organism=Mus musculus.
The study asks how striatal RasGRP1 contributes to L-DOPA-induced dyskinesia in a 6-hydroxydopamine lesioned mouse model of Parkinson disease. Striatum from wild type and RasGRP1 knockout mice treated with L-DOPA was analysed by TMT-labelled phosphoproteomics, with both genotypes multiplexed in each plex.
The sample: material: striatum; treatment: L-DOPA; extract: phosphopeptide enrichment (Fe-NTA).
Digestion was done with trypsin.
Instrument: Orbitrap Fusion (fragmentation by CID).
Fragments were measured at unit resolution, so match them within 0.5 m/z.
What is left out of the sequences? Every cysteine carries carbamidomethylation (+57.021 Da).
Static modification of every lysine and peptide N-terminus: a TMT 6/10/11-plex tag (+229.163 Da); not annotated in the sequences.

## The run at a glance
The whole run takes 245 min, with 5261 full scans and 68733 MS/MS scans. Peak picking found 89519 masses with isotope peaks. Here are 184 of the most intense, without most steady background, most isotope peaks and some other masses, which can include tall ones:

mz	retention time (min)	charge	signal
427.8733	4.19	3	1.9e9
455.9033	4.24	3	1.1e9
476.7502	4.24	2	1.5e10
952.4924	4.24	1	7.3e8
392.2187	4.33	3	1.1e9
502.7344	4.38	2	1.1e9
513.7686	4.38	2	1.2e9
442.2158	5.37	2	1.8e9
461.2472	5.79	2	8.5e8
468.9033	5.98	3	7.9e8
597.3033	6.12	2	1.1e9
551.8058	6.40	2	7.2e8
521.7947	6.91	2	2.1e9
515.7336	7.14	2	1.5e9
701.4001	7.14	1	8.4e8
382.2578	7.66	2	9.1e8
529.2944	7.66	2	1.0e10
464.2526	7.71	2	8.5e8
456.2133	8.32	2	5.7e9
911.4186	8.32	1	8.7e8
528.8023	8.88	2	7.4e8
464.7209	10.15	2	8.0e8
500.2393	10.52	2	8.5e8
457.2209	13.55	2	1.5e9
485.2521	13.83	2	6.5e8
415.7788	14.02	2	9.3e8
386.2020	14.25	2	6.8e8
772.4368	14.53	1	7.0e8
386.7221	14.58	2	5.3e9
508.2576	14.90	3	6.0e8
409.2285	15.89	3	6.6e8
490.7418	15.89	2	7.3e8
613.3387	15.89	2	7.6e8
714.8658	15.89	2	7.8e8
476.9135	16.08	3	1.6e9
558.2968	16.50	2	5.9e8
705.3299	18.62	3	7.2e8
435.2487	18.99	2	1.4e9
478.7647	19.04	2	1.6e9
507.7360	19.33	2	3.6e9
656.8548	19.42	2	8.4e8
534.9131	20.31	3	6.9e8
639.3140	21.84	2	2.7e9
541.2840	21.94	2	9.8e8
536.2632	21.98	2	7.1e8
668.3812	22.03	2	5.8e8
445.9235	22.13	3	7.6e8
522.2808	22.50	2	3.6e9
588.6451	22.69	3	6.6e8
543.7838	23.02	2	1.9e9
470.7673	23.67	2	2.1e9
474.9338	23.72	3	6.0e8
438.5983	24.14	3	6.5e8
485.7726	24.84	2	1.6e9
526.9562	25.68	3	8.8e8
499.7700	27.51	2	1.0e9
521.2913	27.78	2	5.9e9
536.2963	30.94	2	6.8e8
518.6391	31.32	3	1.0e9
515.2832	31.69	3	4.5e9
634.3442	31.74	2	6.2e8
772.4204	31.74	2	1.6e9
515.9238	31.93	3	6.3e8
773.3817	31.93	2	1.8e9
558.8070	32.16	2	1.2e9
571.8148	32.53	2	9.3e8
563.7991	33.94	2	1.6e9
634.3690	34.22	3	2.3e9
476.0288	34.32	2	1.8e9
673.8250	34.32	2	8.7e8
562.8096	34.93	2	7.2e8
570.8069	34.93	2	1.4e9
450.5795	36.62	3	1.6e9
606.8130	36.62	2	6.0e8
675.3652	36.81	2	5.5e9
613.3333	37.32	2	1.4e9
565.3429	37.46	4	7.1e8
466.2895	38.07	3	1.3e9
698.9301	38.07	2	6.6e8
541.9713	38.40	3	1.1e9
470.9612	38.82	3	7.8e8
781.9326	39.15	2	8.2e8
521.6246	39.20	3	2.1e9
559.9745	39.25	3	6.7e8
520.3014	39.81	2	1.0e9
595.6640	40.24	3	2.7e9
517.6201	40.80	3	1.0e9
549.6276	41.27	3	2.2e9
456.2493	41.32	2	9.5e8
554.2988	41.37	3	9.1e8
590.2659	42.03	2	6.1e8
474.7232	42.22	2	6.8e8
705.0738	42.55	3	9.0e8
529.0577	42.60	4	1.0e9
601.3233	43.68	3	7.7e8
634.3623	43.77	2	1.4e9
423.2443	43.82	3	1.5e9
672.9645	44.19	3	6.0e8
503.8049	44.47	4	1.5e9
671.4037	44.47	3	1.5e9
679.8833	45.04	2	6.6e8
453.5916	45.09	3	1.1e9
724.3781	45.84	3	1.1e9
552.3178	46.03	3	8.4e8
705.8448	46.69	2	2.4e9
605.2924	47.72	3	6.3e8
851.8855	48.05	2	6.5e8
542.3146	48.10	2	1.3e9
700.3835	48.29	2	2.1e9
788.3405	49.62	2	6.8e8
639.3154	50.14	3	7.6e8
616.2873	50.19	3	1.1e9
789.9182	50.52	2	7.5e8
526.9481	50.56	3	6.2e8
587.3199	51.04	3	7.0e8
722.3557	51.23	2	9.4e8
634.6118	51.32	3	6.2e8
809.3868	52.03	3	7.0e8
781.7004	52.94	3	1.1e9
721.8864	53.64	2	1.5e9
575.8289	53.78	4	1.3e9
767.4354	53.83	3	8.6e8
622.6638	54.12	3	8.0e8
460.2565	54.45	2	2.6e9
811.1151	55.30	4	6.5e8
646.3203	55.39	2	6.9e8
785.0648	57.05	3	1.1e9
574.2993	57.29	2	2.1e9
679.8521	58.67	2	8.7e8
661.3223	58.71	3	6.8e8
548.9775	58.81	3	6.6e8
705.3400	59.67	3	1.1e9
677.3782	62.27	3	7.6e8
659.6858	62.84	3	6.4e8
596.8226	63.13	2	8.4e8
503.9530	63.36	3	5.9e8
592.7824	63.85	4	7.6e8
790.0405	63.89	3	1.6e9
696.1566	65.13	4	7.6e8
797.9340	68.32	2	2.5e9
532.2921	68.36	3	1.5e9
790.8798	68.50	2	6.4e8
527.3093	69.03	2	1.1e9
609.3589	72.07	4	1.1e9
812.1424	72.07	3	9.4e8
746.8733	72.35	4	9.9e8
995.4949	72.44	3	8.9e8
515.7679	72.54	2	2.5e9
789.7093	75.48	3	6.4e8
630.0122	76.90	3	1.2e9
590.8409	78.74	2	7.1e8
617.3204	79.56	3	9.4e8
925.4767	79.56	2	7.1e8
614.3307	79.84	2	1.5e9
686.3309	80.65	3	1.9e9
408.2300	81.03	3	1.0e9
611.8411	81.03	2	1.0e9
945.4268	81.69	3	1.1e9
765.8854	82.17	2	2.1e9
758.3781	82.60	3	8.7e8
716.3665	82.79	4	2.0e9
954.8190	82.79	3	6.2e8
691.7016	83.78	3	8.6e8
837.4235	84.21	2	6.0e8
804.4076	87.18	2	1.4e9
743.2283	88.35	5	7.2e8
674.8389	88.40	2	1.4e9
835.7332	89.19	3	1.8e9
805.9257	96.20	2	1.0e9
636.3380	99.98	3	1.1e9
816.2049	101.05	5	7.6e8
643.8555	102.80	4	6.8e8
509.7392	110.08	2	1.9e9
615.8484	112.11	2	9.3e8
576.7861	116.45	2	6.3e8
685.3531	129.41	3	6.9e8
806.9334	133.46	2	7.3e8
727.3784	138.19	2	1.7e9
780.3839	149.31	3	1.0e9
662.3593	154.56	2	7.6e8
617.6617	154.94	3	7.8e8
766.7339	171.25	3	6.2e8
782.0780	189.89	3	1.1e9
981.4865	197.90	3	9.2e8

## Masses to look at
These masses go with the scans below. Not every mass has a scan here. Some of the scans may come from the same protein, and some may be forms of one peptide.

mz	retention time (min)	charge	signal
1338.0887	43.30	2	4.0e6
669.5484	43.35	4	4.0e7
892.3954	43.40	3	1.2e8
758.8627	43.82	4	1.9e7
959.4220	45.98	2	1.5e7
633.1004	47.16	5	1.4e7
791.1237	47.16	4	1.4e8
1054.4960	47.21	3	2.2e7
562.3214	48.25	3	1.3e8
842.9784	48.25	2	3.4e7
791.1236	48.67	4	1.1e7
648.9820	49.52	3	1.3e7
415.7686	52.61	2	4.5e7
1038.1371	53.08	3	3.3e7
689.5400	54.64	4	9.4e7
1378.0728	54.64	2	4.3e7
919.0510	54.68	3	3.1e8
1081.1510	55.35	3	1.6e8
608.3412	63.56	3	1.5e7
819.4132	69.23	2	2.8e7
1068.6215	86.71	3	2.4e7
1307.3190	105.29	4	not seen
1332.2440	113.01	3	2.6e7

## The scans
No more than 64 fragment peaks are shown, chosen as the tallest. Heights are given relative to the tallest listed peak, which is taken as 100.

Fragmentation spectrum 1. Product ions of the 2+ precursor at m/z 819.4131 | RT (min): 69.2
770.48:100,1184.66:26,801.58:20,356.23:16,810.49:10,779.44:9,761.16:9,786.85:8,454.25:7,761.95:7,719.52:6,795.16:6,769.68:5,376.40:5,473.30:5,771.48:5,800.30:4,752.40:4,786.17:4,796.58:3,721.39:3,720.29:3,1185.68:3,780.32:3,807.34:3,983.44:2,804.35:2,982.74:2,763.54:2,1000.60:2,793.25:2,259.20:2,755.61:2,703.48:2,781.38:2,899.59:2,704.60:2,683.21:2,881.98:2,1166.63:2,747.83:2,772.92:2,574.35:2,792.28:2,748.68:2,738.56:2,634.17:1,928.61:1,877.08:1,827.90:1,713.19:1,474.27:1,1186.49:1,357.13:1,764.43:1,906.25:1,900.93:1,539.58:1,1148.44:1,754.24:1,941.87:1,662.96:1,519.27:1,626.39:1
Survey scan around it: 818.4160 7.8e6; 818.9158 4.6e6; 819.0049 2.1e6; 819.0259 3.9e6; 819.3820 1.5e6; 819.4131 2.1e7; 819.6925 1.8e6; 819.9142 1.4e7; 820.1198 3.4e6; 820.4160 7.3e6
Annotation: 376.40: y1+ +K, 800.30: y5+, 1000.60: y7+ +TV, 1184.66: y9+ +PS, 454.25: b2+ +GS[+79.9663], 982.74: y7-H2O+, 983.44: y7-NH3+, 356.23: b2-H3PO4+, 721.39: b5-H2O+, 770.48: precursor-H3PO4++, 810.49: precursor-H2O++, 357.13: b2-H3PO4+ iso1, 1185.68: y9+ iso1
Proposed peptide: GS[+79.9663]PSTVSSSYK (prob. 0.99)

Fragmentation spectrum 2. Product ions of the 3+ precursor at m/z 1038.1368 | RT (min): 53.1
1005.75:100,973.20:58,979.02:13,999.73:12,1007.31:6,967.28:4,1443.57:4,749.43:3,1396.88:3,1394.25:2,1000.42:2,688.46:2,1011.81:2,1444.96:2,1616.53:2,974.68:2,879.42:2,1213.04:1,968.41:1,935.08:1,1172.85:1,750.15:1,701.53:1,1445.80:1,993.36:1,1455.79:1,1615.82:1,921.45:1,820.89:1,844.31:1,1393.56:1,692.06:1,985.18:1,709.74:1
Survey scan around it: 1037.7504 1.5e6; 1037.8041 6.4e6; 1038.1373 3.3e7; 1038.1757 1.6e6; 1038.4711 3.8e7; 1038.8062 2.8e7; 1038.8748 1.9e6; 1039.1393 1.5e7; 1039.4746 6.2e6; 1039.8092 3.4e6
Annotation: 749.43: y8++, 1005.75: precursor-H3PO4+++
Proposed peptide: AEEEGGS[+79.9663]EEEGSDRS[+79.9663]PQESKK (prob. 0.45) / AEEEGGS[+79.9663]EEEGSDRSPQES[+79.9663]KK (prob. 0.15) / AEEEGGSEEEGS[+79.9663]DRS[+79.9663]PQESKK (prob. 0.15) / AEEEGGSEEEGS[+79.9663]DRSPQES[+79.9663]KK (prob. 0.05) / anything else (prob. 0.20)
Same sequence; the site is what is uncertain.

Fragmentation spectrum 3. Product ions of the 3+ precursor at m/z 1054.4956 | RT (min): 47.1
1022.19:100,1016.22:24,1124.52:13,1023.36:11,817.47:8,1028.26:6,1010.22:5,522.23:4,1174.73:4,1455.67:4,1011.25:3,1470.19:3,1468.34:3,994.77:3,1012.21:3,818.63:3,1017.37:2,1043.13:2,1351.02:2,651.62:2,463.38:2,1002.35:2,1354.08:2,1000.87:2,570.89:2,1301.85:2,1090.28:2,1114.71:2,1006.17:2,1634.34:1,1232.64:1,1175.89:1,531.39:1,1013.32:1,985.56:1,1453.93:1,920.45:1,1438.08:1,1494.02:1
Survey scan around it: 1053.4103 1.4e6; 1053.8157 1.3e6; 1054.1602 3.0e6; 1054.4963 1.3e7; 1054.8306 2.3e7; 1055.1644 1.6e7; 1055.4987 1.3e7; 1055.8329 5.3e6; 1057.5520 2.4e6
Annotation: 994.77: y16++, 522.23: y7-H3PO4++, 1010.22: y17-H3PO4++, 1124.52: b17-H3PO4++, 1022.19: precursor-H3PO4+++
Proposed peptide: EKAEEEGGSEEEGSDRS[+79.9663]PQESK (prob. 0.80) / EKAEEEGGSEEEGS[+79.9663]DRSPQESK (prob. 0.05) / anything else (prob. 0.15)
Same sequence; the site is what is uncertain.

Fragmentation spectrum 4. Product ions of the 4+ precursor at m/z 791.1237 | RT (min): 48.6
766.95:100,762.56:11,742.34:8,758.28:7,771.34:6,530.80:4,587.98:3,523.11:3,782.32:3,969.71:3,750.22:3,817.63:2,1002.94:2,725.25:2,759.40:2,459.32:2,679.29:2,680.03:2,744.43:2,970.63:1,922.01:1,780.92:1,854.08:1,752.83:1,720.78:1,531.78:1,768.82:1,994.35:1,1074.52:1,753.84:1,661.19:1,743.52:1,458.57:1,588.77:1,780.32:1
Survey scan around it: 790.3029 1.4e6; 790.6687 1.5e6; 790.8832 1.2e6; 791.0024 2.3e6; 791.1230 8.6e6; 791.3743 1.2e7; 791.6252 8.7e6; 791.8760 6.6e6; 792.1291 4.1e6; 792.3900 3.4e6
Annotation: 817.63: y5+, 530.80: y7++ +RS, 725.25: y11++, 587.98: b6++, 1002.94: b15-H3PO4++, 766.95: precursor-H3PO4++++
Proposed peptide: EKAEEEGGS[+79.9663]EEEGSDRSPQESK (prob. 0.45) / EKAEEEGGSEEEGSDRS[+79.9663]PQESK (prob. 0.25) / EKAEEEGGSEEEGS[+79.9663]DRSPQESK (prob. 0.20) / EKAEEEGGSEEEGSDRSPQES[+79.9663]K (prob. 0.05)
Same sequence; the site is what is uncertain.

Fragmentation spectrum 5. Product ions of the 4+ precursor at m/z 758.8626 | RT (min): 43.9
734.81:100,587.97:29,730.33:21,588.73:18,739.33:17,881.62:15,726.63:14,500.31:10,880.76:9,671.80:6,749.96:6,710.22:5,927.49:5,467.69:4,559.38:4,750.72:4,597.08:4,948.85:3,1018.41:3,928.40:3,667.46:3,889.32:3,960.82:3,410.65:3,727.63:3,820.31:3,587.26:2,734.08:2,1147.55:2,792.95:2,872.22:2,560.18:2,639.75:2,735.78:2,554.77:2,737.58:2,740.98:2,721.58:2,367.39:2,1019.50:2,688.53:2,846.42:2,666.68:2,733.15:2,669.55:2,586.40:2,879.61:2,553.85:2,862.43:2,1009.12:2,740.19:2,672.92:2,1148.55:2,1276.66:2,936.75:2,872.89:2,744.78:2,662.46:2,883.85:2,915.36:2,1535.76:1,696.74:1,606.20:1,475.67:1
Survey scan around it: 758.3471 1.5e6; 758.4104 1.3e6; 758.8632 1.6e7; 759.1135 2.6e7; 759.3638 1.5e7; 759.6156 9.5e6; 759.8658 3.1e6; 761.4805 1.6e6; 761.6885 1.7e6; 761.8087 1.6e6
Annotation: 367.39: y2++ +KK, 587.97: y6++, 559.38: b3+ +AEE, 889.32: b7+, 1018.41: b8+ +E, 1147.55: b9+ +E, 667.46: b11++ +EG, 734.81: precursor-H3PO4++++, 1019.50: b8+ iso1, 1148.55: b9+ iso1
Proposed peptide: AEEEGGSEEEGSDRS[+79.9663]PQESKK (prob. 0.95)

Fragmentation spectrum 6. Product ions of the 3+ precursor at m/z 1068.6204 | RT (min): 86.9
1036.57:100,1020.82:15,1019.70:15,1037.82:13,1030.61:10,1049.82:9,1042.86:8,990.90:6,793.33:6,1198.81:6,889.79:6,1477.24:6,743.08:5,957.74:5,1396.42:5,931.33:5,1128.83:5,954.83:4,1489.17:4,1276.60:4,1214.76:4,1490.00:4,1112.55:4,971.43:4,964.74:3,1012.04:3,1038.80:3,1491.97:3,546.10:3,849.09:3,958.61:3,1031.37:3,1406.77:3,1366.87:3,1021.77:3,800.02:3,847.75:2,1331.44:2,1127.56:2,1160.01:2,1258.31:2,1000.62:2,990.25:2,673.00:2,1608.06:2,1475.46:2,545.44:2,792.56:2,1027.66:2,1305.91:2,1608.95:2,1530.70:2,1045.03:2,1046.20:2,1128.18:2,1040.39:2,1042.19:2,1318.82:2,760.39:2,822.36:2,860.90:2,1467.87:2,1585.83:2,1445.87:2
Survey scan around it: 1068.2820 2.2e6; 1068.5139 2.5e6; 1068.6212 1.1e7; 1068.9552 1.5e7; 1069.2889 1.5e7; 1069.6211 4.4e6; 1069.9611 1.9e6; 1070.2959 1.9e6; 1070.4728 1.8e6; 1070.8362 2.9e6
Annotation: 1030.61: y5+, 792.56: y8++ +VKP, 1019.70: y12++, 545.44: b3+ +SPM, 990.25: b12-H3PO4++
Proposed peptide: SPMPKS[+79.9663]PVEEVKPKPEAK (prob. 0.80) / S[+79.9663]PMPKSPVEEVKPKPEAK (prob. 0.10)
Same sequence; the site is what is uncertain.

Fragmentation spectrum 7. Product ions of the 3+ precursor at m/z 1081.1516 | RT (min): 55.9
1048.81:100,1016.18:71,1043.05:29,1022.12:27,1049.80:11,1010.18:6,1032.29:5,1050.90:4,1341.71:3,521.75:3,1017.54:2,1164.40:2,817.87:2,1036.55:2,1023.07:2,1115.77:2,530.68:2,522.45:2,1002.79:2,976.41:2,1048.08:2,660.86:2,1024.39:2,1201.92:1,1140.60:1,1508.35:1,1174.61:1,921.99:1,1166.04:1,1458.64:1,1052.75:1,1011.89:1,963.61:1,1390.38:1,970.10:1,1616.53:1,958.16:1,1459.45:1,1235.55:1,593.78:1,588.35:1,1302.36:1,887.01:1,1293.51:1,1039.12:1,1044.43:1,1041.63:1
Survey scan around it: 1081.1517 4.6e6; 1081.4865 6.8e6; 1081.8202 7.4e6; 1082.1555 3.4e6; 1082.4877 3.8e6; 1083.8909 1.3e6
Annotation: 521.75: y7-H3PO4++, 1164.40: b17-H3PO4++, 1017.54: a5+, 1048.81: precursor-H3PO4+++
Proposed peptide: EKAEEEGGS[+79.9663]EEEGSDRS[+79.9663]PQESK (prob. 0.60) / EKAEEEGGSEEEGS[+79.9663]DRS[+79.9663]PQESK (prob. 0.15) / EKAEEEGGS[+79.9663]EEEGS[+79.9663]DRSPQESK (prob. 0.05) / anything else (prob. 0.20)
Same sequence; the site is what is uncertain.

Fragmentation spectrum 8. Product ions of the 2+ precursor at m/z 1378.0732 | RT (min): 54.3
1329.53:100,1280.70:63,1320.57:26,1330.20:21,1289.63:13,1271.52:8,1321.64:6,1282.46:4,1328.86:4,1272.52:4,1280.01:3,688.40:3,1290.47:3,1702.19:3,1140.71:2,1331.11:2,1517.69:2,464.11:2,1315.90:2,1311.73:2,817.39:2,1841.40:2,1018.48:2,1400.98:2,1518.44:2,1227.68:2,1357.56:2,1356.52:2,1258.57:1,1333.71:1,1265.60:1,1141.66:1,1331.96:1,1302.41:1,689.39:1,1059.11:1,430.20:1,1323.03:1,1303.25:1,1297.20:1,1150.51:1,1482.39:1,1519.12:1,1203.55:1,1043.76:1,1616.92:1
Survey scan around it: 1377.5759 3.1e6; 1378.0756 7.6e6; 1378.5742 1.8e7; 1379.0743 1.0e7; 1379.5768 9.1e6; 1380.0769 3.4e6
Annotation: 1140.71: y7+, 688.40: b4+, 1356.52: b10+, 1258.57: b10-H3PO4+, 1517.69: b13-H3PO4+, 1329.53: precursor-H3PO4++, 689.39: b4+ iso1, 1357.56: b10+ iso1
Proposed peptide: AEEEGGS[+79.9663]EEEGSDRS[+79.9663]PQESK (prob. 0.65) / AEEEGGSEEEGS[+79.9663]DRS[+79.9663]PQESK (prob. 0.15) / anything else (prob. 0.20)
Same sequence; the site is what is uncertain.

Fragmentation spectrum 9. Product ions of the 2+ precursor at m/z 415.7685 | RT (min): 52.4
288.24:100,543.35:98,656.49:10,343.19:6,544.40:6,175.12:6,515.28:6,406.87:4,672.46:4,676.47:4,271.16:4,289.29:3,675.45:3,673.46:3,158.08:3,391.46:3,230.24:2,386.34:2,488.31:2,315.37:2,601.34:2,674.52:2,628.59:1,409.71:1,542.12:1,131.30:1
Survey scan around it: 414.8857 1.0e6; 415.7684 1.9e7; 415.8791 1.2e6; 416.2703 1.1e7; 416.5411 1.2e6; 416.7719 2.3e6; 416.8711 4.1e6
Annotation: -
Proposed peptide: unidentified

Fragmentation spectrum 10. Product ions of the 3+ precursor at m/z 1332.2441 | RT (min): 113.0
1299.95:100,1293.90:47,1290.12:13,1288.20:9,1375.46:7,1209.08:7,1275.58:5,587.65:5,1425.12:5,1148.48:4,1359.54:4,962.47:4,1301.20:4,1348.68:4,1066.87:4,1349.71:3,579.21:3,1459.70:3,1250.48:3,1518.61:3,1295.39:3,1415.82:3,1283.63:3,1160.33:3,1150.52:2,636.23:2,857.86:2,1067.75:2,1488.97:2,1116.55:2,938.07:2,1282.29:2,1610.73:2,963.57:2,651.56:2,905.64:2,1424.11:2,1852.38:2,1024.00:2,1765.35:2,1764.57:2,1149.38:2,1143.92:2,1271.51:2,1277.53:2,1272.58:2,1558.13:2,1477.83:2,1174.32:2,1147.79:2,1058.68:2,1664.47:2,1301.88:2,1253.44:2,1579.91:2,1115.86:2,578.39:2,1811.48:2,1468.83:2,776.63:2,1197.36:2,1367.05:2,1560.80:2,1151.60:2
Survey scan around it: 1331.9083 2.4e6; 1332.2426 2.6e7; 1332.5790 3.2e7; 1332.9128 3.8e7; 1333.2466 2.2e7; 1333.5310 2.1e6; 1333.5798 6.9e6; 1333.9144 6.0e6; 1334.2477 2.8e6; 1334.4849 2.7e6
Annotation: 905.64: y6+, 962.47: y7+ +G, 1148.48: y9+ +GE, 1348.68: y11+ +AE, 636.23: b7++, 857.86: b11++, 1209.08: b17++, 1424.11: b21++, 1459.70: y12-H2O+, 587.65: b7-H3PO4++, 938.07: b13-H3PO4++, 1066.87: b15-H3PO4++, 1160.33: b17-H3PO4++, 1250.48: b18-H2O++, 1375.46: b21-H3PO4++, 1299.95: precursor-H3PO4+++, 963.57: y7+ iso1, 1149.38: y9+ iso1, 1349.71: y11+ iso1
Proposed peptide: EGSS[+79.9663]EKDEGEQEEEEGETEAEGEGEEAEAK (prob. 0.50) / EGS[+79.9663]SEKDEGEQEEEEGETEAEGEGEEAEAK (prob. 0.45)
Same sequence; the site is what is uncertain.

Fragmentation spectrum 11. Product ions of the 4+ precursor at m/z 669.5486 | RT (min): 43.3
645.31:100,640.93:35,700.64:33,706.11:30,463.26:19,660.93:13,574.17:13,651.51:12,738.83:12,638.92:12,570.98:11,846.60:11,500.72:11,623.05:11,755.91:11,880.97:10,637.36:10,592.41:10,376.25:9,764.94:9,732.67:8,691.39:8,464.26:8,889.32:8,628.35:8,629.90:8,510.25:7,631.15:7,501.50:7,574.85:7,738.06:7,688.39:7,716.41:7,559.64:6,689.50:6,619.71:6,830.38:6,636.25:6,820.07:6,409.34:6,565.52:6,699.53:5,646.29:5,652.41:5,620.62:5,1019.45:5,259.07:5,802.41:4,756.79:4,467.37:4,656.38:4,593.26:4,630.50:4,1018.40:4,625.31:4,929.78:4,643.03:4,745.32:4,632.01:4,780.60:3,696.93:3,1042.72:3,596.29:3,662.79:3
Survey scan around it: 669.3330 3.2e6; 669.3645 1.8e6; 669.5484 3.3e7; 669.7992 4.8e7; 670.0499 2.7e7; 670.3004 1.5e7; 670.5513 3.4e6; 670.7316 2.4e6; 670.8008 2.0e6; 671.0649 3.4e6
Annotation: 376.25: y1+ +K, 463.26: y2+ +S, 592.41: y3+ +E, 570.98: y7++, 700.64: y10++ +GSD, 764.94: y11++ +E, 688.39: b4+, 745.32: b5+ +G, 802.41: b6+ +G, 889.32: b7+ +S, 1018.40: b8+ +E, 638.92: b10++ +EE, 846.60: b14++, 623.05: y9-H3PO4++, 651.51: y10-H3PO4++, 691.39: y10-H2O++, 755.91: y11-H2O++, 880.97: b15-H3PO4++, 574.17: y3-H2O+ or b9++, 645.31: precursor-H3PO4++++, 464.26: y2+ iso1, 593.26: y3+ iso1
Proposed peptide: AEEEGGSEEEGSDRS[+79.9663]PQESK (prob. 0.90) / AEEEGGSEEEGS[+79.9663]DRSPQESK (prob. 0.05)
Same sequence; the site is what is uncertain.

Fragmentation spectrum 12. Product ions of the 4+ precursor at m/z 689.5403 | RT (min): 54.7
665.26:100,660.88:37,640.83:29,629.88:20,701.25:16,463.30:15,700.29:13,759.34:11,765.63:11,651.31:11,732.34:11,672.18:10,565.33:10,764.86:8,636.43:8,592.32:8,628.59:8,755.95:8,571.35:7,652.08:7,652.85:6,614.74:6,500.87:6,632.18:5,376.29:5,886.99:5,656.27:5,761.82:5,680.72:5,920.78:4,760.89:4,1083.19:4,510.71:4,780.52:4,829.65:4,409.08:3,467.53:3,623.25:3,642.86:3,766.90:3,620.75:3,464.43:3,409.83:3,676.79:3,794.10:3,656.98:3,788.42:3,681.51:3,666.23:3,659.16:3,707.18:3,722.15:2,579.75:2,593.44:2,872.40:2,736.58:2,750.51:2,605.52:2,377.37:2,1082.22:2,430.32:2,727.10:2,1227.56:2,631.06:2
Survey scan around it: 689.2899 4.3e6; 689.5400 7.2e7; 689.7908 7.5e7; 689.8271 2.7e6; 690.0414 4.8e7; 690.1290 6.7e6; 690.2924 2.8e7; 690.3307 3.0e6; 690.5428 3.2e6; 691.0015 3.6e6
Compared with scan 11, the neutral mass is about 79.97 Da heavier. Shared peaks include scan 11's y1+, y2+, y3+, y10++ and y11++.
Annotation: 376.29: y1+ +K, 463.30: y2+ +S, 592.32: y3+ +E, 672.18: y9++, 700.29: y10++ +G, 764.86: y11++ +E, 430.32: b2+ +AE, 1227.56: b9+, 651.31: y10-H3PO4++, 780.52: y12-H3PO4++, 565.33: b9-H3PO4++, 629.88: b10-H3PO4++, 759.34: b13-H3PO4++, 920.78: b15-H3PO4++, 665.26: precursor-H3PO4++++, 464.43: y2+ iso1, 593.44: y3+ iso1
Proposed peptide: AEEEGGS[+79.9663]EEEGSDRS[+79.9663]PQESK (prob. 0.95)

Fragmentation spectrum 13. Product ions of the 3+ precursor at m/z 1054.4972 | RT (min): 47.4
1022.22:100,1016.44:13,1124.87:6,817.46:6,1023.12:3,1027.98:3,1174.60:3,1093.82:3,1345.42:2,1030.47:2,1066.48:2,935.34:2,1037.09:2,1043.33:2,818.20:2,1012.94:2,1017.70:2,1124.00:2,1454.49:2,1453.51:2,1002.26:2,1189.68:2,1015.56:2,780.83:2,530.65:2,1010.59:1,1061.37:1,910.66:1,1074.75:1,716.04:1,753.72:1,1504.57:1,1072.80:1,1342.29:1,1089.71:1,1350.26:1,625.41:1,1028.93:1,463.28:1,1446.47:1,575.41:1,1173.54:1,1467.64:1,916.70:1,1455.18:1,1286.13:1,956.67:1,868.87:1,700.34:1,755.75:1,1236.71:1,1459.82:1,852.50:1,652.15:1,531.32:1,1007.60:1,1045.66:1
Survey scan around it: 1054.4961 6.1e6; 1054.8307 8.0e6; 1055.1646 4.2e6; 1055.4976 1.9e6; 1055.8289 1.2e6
Annotation: 935.34: y21+++, 1022.22: precursor-H3PO4+++
Proposed peptide: EKAEEEGGSEEEGSDRS[+79.9663]PQESK (prob. 0.75) / EKAEEEGGSEEEGS[+79.9663]DRSPQESK (prob. 0.20)
Same sequence; the site is what is uncertain.

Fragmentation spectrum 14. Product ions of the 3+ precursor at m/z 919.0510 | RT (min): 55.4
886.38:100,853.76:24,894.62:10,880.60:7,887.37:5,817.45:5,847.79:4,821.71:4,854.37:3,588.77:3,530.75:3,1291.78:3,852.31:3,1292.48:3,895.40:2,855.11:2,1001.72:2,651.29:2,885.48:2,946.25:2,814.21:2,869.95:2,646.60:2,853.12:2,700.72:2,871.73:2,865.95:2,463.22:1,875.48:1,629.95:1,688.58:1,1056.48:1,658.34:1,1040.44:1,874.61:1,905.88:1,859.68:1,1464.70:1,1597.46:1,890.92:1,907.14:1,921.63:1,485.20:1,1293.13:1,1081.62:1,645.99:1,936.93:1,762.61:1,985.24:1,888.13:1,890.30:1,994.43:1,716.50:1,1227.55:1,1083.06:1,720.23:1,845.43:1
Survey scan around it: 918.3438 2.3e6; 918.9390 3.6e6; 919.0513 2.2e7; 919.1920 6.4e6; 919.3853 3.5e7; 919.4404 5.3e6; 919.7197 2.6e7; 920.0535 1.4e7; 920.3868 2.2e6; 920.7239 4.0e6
Annotation: 817.45: y5+, 530.75: y7++ +RS, 588.77: y8++ +D, 886.38: precursor-H3PO4+++
Proposed peptide: AEEEGGS[+79.9663]EEEGS[+79.9663]DRSPQESK (prob. 0.55) / AEEEGGS[+79.9663]EEEGSDRS[+79.9663]PQESK (prob. 0.35)
Same sequence; the site is what is uncertain.

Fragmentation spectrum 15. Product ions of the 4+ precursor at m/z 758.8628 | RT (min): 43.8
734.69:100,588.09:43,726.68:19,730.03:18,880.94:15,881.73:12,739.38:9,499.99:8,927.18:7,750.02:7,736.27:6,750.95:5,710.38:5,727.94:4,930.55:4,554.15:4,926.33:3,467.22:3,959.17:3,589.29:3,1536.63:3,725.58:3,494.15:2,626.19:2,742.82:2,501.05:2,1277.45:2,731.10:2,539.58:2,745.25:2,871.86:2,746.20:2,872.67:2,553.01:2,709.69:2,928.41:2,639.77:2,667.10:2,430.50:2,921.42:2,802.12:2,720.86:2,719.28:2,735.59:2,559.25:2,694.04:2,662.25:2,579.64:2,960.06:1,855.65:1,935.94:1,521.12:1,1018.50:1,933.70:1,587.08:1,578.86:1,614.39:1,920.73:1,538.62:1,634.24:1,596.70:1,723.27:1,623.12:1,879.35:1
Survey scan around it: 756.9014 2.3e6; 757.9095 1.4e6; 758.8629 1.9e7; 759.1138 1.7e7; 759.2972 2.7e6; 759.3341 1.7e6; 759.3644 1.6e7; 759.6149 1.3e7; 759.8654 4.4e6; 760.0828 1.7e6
Annotation: 588.09: y6++, 959.17: y13-H3PO4++, 880.94: b15-H3PO4++, 734.69: precursor-H3PO4++++
Proposed peptide: AEEEGGSEEEGSDRS[+79.9663]PQESKK (prob. 0.80) / AEEEGGSEEEGS[+79.9663]DRSPQESKK (prob. 0.10)
Same sequence; the site is what is uncertain.

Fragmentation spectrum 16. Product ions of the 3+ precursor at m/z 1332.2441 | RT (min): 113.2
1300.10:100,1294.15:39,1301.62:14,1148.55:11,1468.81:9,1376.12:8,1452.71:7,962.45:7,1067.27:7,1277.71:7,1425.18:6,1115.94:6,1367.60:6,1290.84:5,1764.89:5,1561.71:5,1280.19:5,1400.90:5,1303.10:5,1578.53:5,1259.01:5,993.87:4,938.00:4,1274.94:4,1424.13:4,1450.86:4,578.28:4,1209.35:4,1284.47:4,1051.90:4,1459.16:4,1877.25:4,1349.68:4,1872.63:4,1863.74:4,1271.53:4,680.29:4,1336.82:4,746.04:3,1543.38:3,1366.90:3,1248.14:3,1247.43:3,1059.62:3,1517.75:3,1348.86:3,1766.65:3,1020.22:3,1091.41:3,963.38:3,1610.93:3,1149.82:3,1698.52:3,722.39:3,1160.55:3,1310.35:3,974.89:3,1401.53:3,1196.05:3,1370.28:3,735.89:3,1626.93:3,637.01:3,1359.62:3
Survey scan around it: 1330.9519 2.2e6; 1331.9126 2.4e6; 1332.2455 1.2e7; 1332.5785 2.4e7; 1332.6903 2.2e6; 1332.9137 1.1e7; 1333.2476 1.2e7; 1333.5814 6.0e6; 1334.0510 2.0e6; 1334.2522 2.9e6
Annotation: 962.45: y7+, 1148.55: y9+ +GE, 1277.71: y10+ +E, 1348.86: y11+ +A, 1764.89: y15+, 1271.53: b7+, 1424.13: b21++, 1452.71: b22++ +G, 680.29: b9-H3PO4++, 938.00: b13-H3PO4++, 1067.27: b15-H3PO4++, 963.38: y7+ iso1
Proposed peptide: EGSS[+79.9663]EKDEGEQEEEEGETEAEGEGEEAEAK (prob. 0.45) / EGS[+79.9663]SEKDEGEQEEEEGETEAEGEGEEAEAK (prob. 0.40)
Same sequence; the site is what is uncertain.

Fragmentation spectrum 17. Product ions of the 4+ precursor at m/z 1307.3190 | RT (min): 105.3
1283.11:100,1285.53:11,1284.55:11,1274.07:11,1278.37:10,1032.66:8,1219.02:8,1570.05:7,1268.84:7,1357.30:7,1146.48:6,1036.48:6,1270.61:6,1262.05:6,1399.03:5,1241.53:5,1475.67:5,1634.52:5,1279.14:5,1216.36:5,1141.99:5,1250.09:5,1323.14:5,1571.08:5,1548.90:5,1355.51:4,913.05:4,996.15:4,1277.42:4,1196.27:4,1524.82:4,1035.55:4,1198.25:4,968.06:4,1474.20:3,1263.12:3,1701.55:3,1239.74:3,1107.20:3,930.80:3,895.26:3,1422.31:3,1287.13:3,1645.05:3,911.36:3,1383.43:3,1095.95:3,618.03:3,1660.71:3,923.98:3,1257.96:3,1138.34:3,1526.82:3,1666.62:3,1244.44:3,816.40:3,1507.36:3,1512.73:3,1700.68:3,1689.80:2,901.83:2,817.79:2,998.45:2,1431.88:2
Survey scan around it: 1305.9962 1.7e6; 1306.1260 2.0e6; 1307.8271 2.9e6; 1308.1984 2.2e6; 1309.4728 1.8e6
Annotation: 1035.55: y8+, 1278.37: y10+ +DQ
Proposed peptide: EEEEEGEKEEEEEGQEEEEEEDEGVKS[+79.9663]DQAEEGGSEK via the M+1 peak (prob. 0.20) / EEEEEGEKEEEEEGQ[+0.9840]EEEEEEDEGVKS[+79.9663]DQAEEGGSEK (prob. 0.10) / EEEEEGEKEEEEEGQEEEEEEDEGVKSDQAEEGGS[+79.9663]EK via the M+1 peak (prob. 0.10) / anything else (prob. 0.60)

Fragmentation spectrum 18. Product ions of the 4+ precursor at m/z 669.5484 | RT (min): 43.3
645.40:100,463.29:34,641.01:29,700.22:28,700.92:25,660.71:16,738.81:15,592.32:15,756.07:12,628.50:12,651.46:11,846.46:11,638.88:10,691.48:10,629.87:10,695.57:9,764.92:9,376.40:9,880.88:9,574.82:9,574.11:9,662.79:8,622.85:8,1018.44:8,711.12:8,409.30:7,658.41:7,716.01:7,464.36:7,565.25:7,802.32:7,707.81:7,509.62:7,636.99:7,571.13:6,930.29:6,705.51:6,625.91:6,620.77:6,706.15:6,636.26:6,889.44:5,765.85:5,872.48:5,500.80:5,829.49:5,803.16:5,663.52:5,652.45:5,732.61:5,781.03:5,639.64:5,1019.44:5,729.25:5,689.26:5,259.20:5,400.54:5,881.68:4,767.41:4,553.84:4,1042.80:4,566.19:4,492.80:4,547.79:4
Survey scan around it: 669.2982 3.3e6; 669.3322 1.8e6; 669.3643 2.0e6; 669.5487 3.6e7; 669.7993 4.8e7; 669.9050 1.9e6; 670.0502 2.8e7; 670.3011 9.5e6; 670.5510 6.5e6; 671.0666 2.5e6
Same precursor as scan 11 and at about the same time. Recurring here: scan 11's b8+, b10++, b14++, y1+, y2+, y3+, y10++ and y11++.
Annotation: 376.40: y1+ +K, 463.29: y2+ +S, 592.32: y3+ +E, 628.50: y8++, 700.22: y10++ +GS, 764.92: y11++ +E, 829.49: y12++ +E, 802.32: b6+, 889.44: b7+ +S, 1018.44: b8+ +E, 638.88: b10++ +EE, 846.46: b14++, 622.85: y9-H3PO4++, 651.46: y10-H3PO4++, 691.48: y10-H2O++, 716.01: y11-H3PO4++, 756.07: y11-H2O++, 629.87: b10-H2O++, 880.88: b15-H3PO4++, 645.40: precursor-H3PO4++++, 464.36: y2+ iso1, 1019.44: b8+ iso1
Proposed peptide: AEEEGGSEEEGSDRS[+79.9663]PQESK (prob. 0.95)

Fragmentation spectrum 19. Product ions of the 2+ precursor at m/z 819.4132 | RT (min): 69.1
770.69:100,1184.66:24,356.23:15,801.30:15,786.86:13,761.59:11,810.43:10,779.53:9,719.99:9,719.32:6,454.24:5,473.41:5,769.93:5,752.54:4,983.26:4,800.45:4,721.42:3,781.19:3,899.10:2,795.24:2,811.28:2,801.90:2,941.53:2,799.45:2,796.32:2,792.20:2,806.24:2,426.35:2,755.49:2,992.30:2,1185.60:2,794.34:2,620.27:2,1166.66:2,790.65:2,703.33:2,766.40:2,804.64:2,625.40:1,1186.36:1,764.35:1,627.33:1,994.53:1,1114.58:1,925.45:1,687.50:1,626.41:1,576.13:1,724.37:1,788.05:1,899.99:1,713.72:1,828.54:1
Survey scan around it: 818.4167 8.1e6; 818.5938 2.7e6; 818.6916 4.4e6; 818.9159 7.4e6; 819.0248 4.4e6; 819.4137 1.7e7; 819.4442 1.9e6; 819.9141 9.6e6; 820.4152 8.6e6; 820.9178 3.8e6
Same precursor as scan 1 and at about the same time. Recurring here: that scan's b2+, y5+ and y9+.
Annotation: 800.45: y5+, 1184.66: y9+, 454.24: b2+ +GS[+79.9663], 356.23: b2-H3PO4+, 721.42: b5-H2O+, 770.69: precursor-H3PO4++, 810.43: precursor-H2O++, 1185.60: y9+ iso1
Proposed peptide: GS[+79.9663]PSTVSSSYK (prob. 0.99)

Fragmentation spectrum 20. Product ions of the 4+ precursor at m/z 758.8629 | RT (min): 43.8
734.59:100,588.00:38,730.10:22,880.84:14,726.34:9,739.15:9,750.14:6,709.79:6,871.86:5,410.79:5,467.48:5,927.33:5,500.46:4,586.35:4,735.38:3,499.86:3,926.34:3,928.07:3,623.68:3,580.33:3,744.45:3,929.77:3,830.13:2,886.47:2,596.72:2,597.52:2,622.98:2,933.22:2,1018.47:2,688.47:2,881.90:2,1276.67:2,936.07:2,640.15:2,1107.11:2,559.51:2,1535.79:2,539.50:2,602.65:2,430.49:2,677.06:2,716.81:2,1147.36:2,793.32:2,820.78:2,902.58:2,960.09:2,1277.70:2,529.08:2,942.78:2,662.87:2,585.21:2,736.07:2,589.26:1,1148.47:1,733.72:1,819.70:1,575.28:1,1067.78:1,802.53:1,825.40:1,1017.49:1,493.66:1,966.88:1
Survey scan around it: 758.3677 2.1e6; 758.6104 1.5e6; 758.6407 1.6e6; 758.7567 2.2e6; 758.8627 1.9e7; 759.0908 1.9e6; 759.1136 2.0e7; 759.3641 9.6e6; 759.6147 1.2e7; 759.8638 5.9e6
Annotation: 410.79: y3++ +SKK, 588.00: y6++ +PQE, 744.45: y15+++, 688.47: b4+, 1018.47: b8+, 1276.67: b10+ +EE, 830.13: y11-H3PO4++, 880.84: b15-H3PO4++, 734.59: precursor-H3PO4++++, 1277.70: b10+ iso1
Proposed peptide: AEEEGGSEEEGSDRS[+79.9663]PQESKK (prob. 0.85) / AEEEGGSEEEGS[+79.9663]DRSPQESKK (prob. 0.15)
Same sequence; the site is what is uncertain.

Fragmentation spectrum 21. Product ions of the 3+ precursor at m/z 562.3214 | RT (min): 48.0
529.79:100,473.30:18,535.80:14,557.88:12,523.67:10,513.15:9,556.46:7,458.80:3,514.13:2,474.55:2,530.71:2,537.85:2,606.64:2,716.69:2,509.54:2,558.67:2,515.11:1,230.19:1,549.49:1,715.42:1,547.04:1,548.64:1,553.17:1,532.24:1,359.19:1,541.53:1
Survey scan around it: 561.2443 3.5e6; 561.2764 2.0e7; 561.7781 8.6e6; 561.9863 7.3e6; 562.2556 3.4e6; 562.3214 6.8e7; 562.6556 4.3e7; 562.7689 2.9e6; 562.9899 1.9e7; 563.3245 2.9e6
Annotation: 473.30: y2+ +PK, 458.80: b4++, 523.67: b5++ +E, 557.88: b6-H3PO4++, 529.79: precursor-H3PO4+++, 556.46: precursor-H2O+++
Proposed peptide: EVTKES[+79.9663]PK (prob. 0.90)

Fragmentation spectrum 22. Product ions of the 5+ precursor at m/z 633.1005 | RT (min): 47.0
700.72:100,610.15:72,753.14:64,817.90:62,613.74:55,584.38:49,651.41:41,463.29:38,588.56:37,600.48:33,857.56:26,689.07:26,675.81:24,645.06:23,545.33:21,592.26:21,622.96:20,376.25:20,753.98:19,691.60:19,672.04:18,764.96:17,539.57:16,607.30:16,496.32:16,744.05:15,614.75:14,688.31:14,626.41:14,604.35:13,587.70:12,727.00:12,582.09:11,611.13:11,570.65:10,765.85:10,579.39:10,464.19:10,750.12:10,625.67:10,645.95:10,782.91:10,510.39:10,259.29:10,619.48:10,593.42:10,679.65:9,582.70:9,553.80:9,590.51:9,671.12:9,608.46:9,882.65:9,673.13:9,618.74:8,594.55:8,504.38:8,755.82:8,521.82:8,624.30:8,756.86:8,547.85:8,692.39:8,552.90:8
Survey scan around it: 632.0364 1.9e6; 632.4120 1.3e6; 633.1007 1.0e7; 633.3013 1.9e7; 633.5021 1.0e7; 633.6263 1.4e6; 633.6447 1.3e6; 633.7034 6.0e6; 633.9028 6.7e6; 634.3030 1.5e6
Against scan 12, this peptide measures about 406.33 Da heavier. Shared peaks include scan 12's y1+, y2+, y3+ and y11++.
Annotation: 376.25: y1+ +K, 463.29: y2+ +S, 592.26: y3+ +E, 764.96: y11++, 645.06: b8++, 753.14: b10++ +SE, 817.90: b11++ +E, 521.82: y7-H3PO4++, 651.41: y10-H3PO4++, 755.82: y11-H2O++, 613.74: precursor-H3PO4^5, 464.19: y2+ iso1, 593.42: y3+ iso1
Proposed peptide: EKAEEEGGSEEEGSDRS[+79.9663]PQESK (prob. 0.95)

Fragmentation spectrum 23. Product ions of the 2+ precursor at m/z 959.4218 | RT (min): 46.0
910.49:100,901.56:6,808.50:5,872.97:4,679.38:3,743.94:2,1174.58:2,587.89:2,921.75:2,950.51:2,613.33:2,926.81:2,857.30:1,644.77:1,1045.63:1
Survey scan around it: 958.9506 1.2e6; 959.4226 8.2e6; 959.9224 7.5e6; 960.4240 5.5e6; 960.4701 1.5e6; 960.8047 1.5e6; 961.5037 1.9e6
Annotation: 1174.58: b6+, 679.38: b9-H3PO4++, 808.50: b11-H3PO4++, 910.49: precursor-H3PO4++
Proposed peptide: EKAEEEGGS[+79.9663]EEEG (prob. 0.99)

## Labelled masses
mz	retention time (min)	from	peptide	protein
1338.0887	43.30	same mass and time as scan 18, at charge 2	AEEEGGSEEEGSDRS[+79.9663]PQESK	Nefm
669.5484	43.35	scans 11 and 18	AEEEGGSEEEGSDRS[+79.9663]PQESK	Nefm
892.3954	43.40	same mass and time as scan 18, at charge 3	AEEEGGSEEEGSDRS[+79.9663]PQESK	Nefm
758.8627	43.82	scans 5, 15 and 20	AEEEGGSEEEGSDRS[+79.9663]PQESKK	Nefm
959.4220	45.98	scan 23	EKAEEEGGS[+79.9663]EEEG	Nefm
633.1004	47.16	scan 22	EKAEEEGGSEEEGSDRS[+79.9663]PQESK	Nefm
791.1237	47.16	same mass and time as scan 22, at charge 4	EKAEEEGGSEEEGSDRS[+79.9663]PQESK	Nefm
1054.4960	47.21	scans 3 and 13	EKAEEEGGSEEEGSDRS[+79.9663]PQESK (site uncertain)	Nefm
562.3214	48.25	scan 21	EVTKES[+79.9663]PK	Nefm
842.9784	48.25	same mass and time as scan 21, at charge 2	EVTKES[+79.9663]PK	Nefm
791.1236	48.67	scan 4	EKAEEEGGS[+79.9663]EEEGSDRSPQESK (site uncertain)	Nefm
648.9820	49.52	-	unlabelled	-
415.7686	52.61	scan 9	unlabelled	-
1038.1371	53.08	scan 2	AEEEGGS[+79.9663]EEEGSDRS[+79.9663]PQESKK (only a guess)	Nefm, if the peptide is right
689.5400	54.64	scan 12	AEEEGGS[+79.9663]EEEGSDRS[+79.9663]PQESK	Nefm
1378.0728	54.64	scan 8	AEEEGGS[+79.9663]EEEGSDRS[+79.9663]PQESK (site uncertain)	Nefm
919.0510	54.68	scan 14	AEEEGGS[+79.9663]EEEGS[+79.9663]DRSPQESK (site uncertain)	Nefm
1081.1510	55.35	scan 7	EKAEEEGGS[+79.9663]EEEGSDRS[+79.9663]PQESK (site uncertain)	Nefm
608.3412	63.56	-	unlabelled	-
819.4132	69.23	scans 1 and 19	GS[+79.9663]PSTVSSSYK	Nefm
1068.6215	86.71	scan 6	SPMPKS[+79.9663]PVEEVKPKPEAK (site uncertain)	Nefm
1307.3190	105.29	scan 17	EEEEEGEKEEEEEGQEEEEEEDEGVKS[+79.9663]DQAEEGGSEK via the M+1 peak (only a guess)	Nefm, if the peptide is right
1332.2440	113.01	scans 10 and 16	EGSS[+79.9663]EKDEGEQEEEEGETEAEGEGEEAEAK (site uncertain)	Nefm

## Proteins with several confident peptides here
- Scans 1, 3, 4, 5, 6, 7, 8, 10, 11, 12, 13, 14, 15, 16, 18, 19, 20, 21, 22 and 23: 8 peptides of Neurofilament medium polypeptide (Nefm, P08553). These scans cover residues 43-53, 548-577, 605-622, 640-647 and 707-729 of its 848 residues. Scans 2 and 17 may belong here too.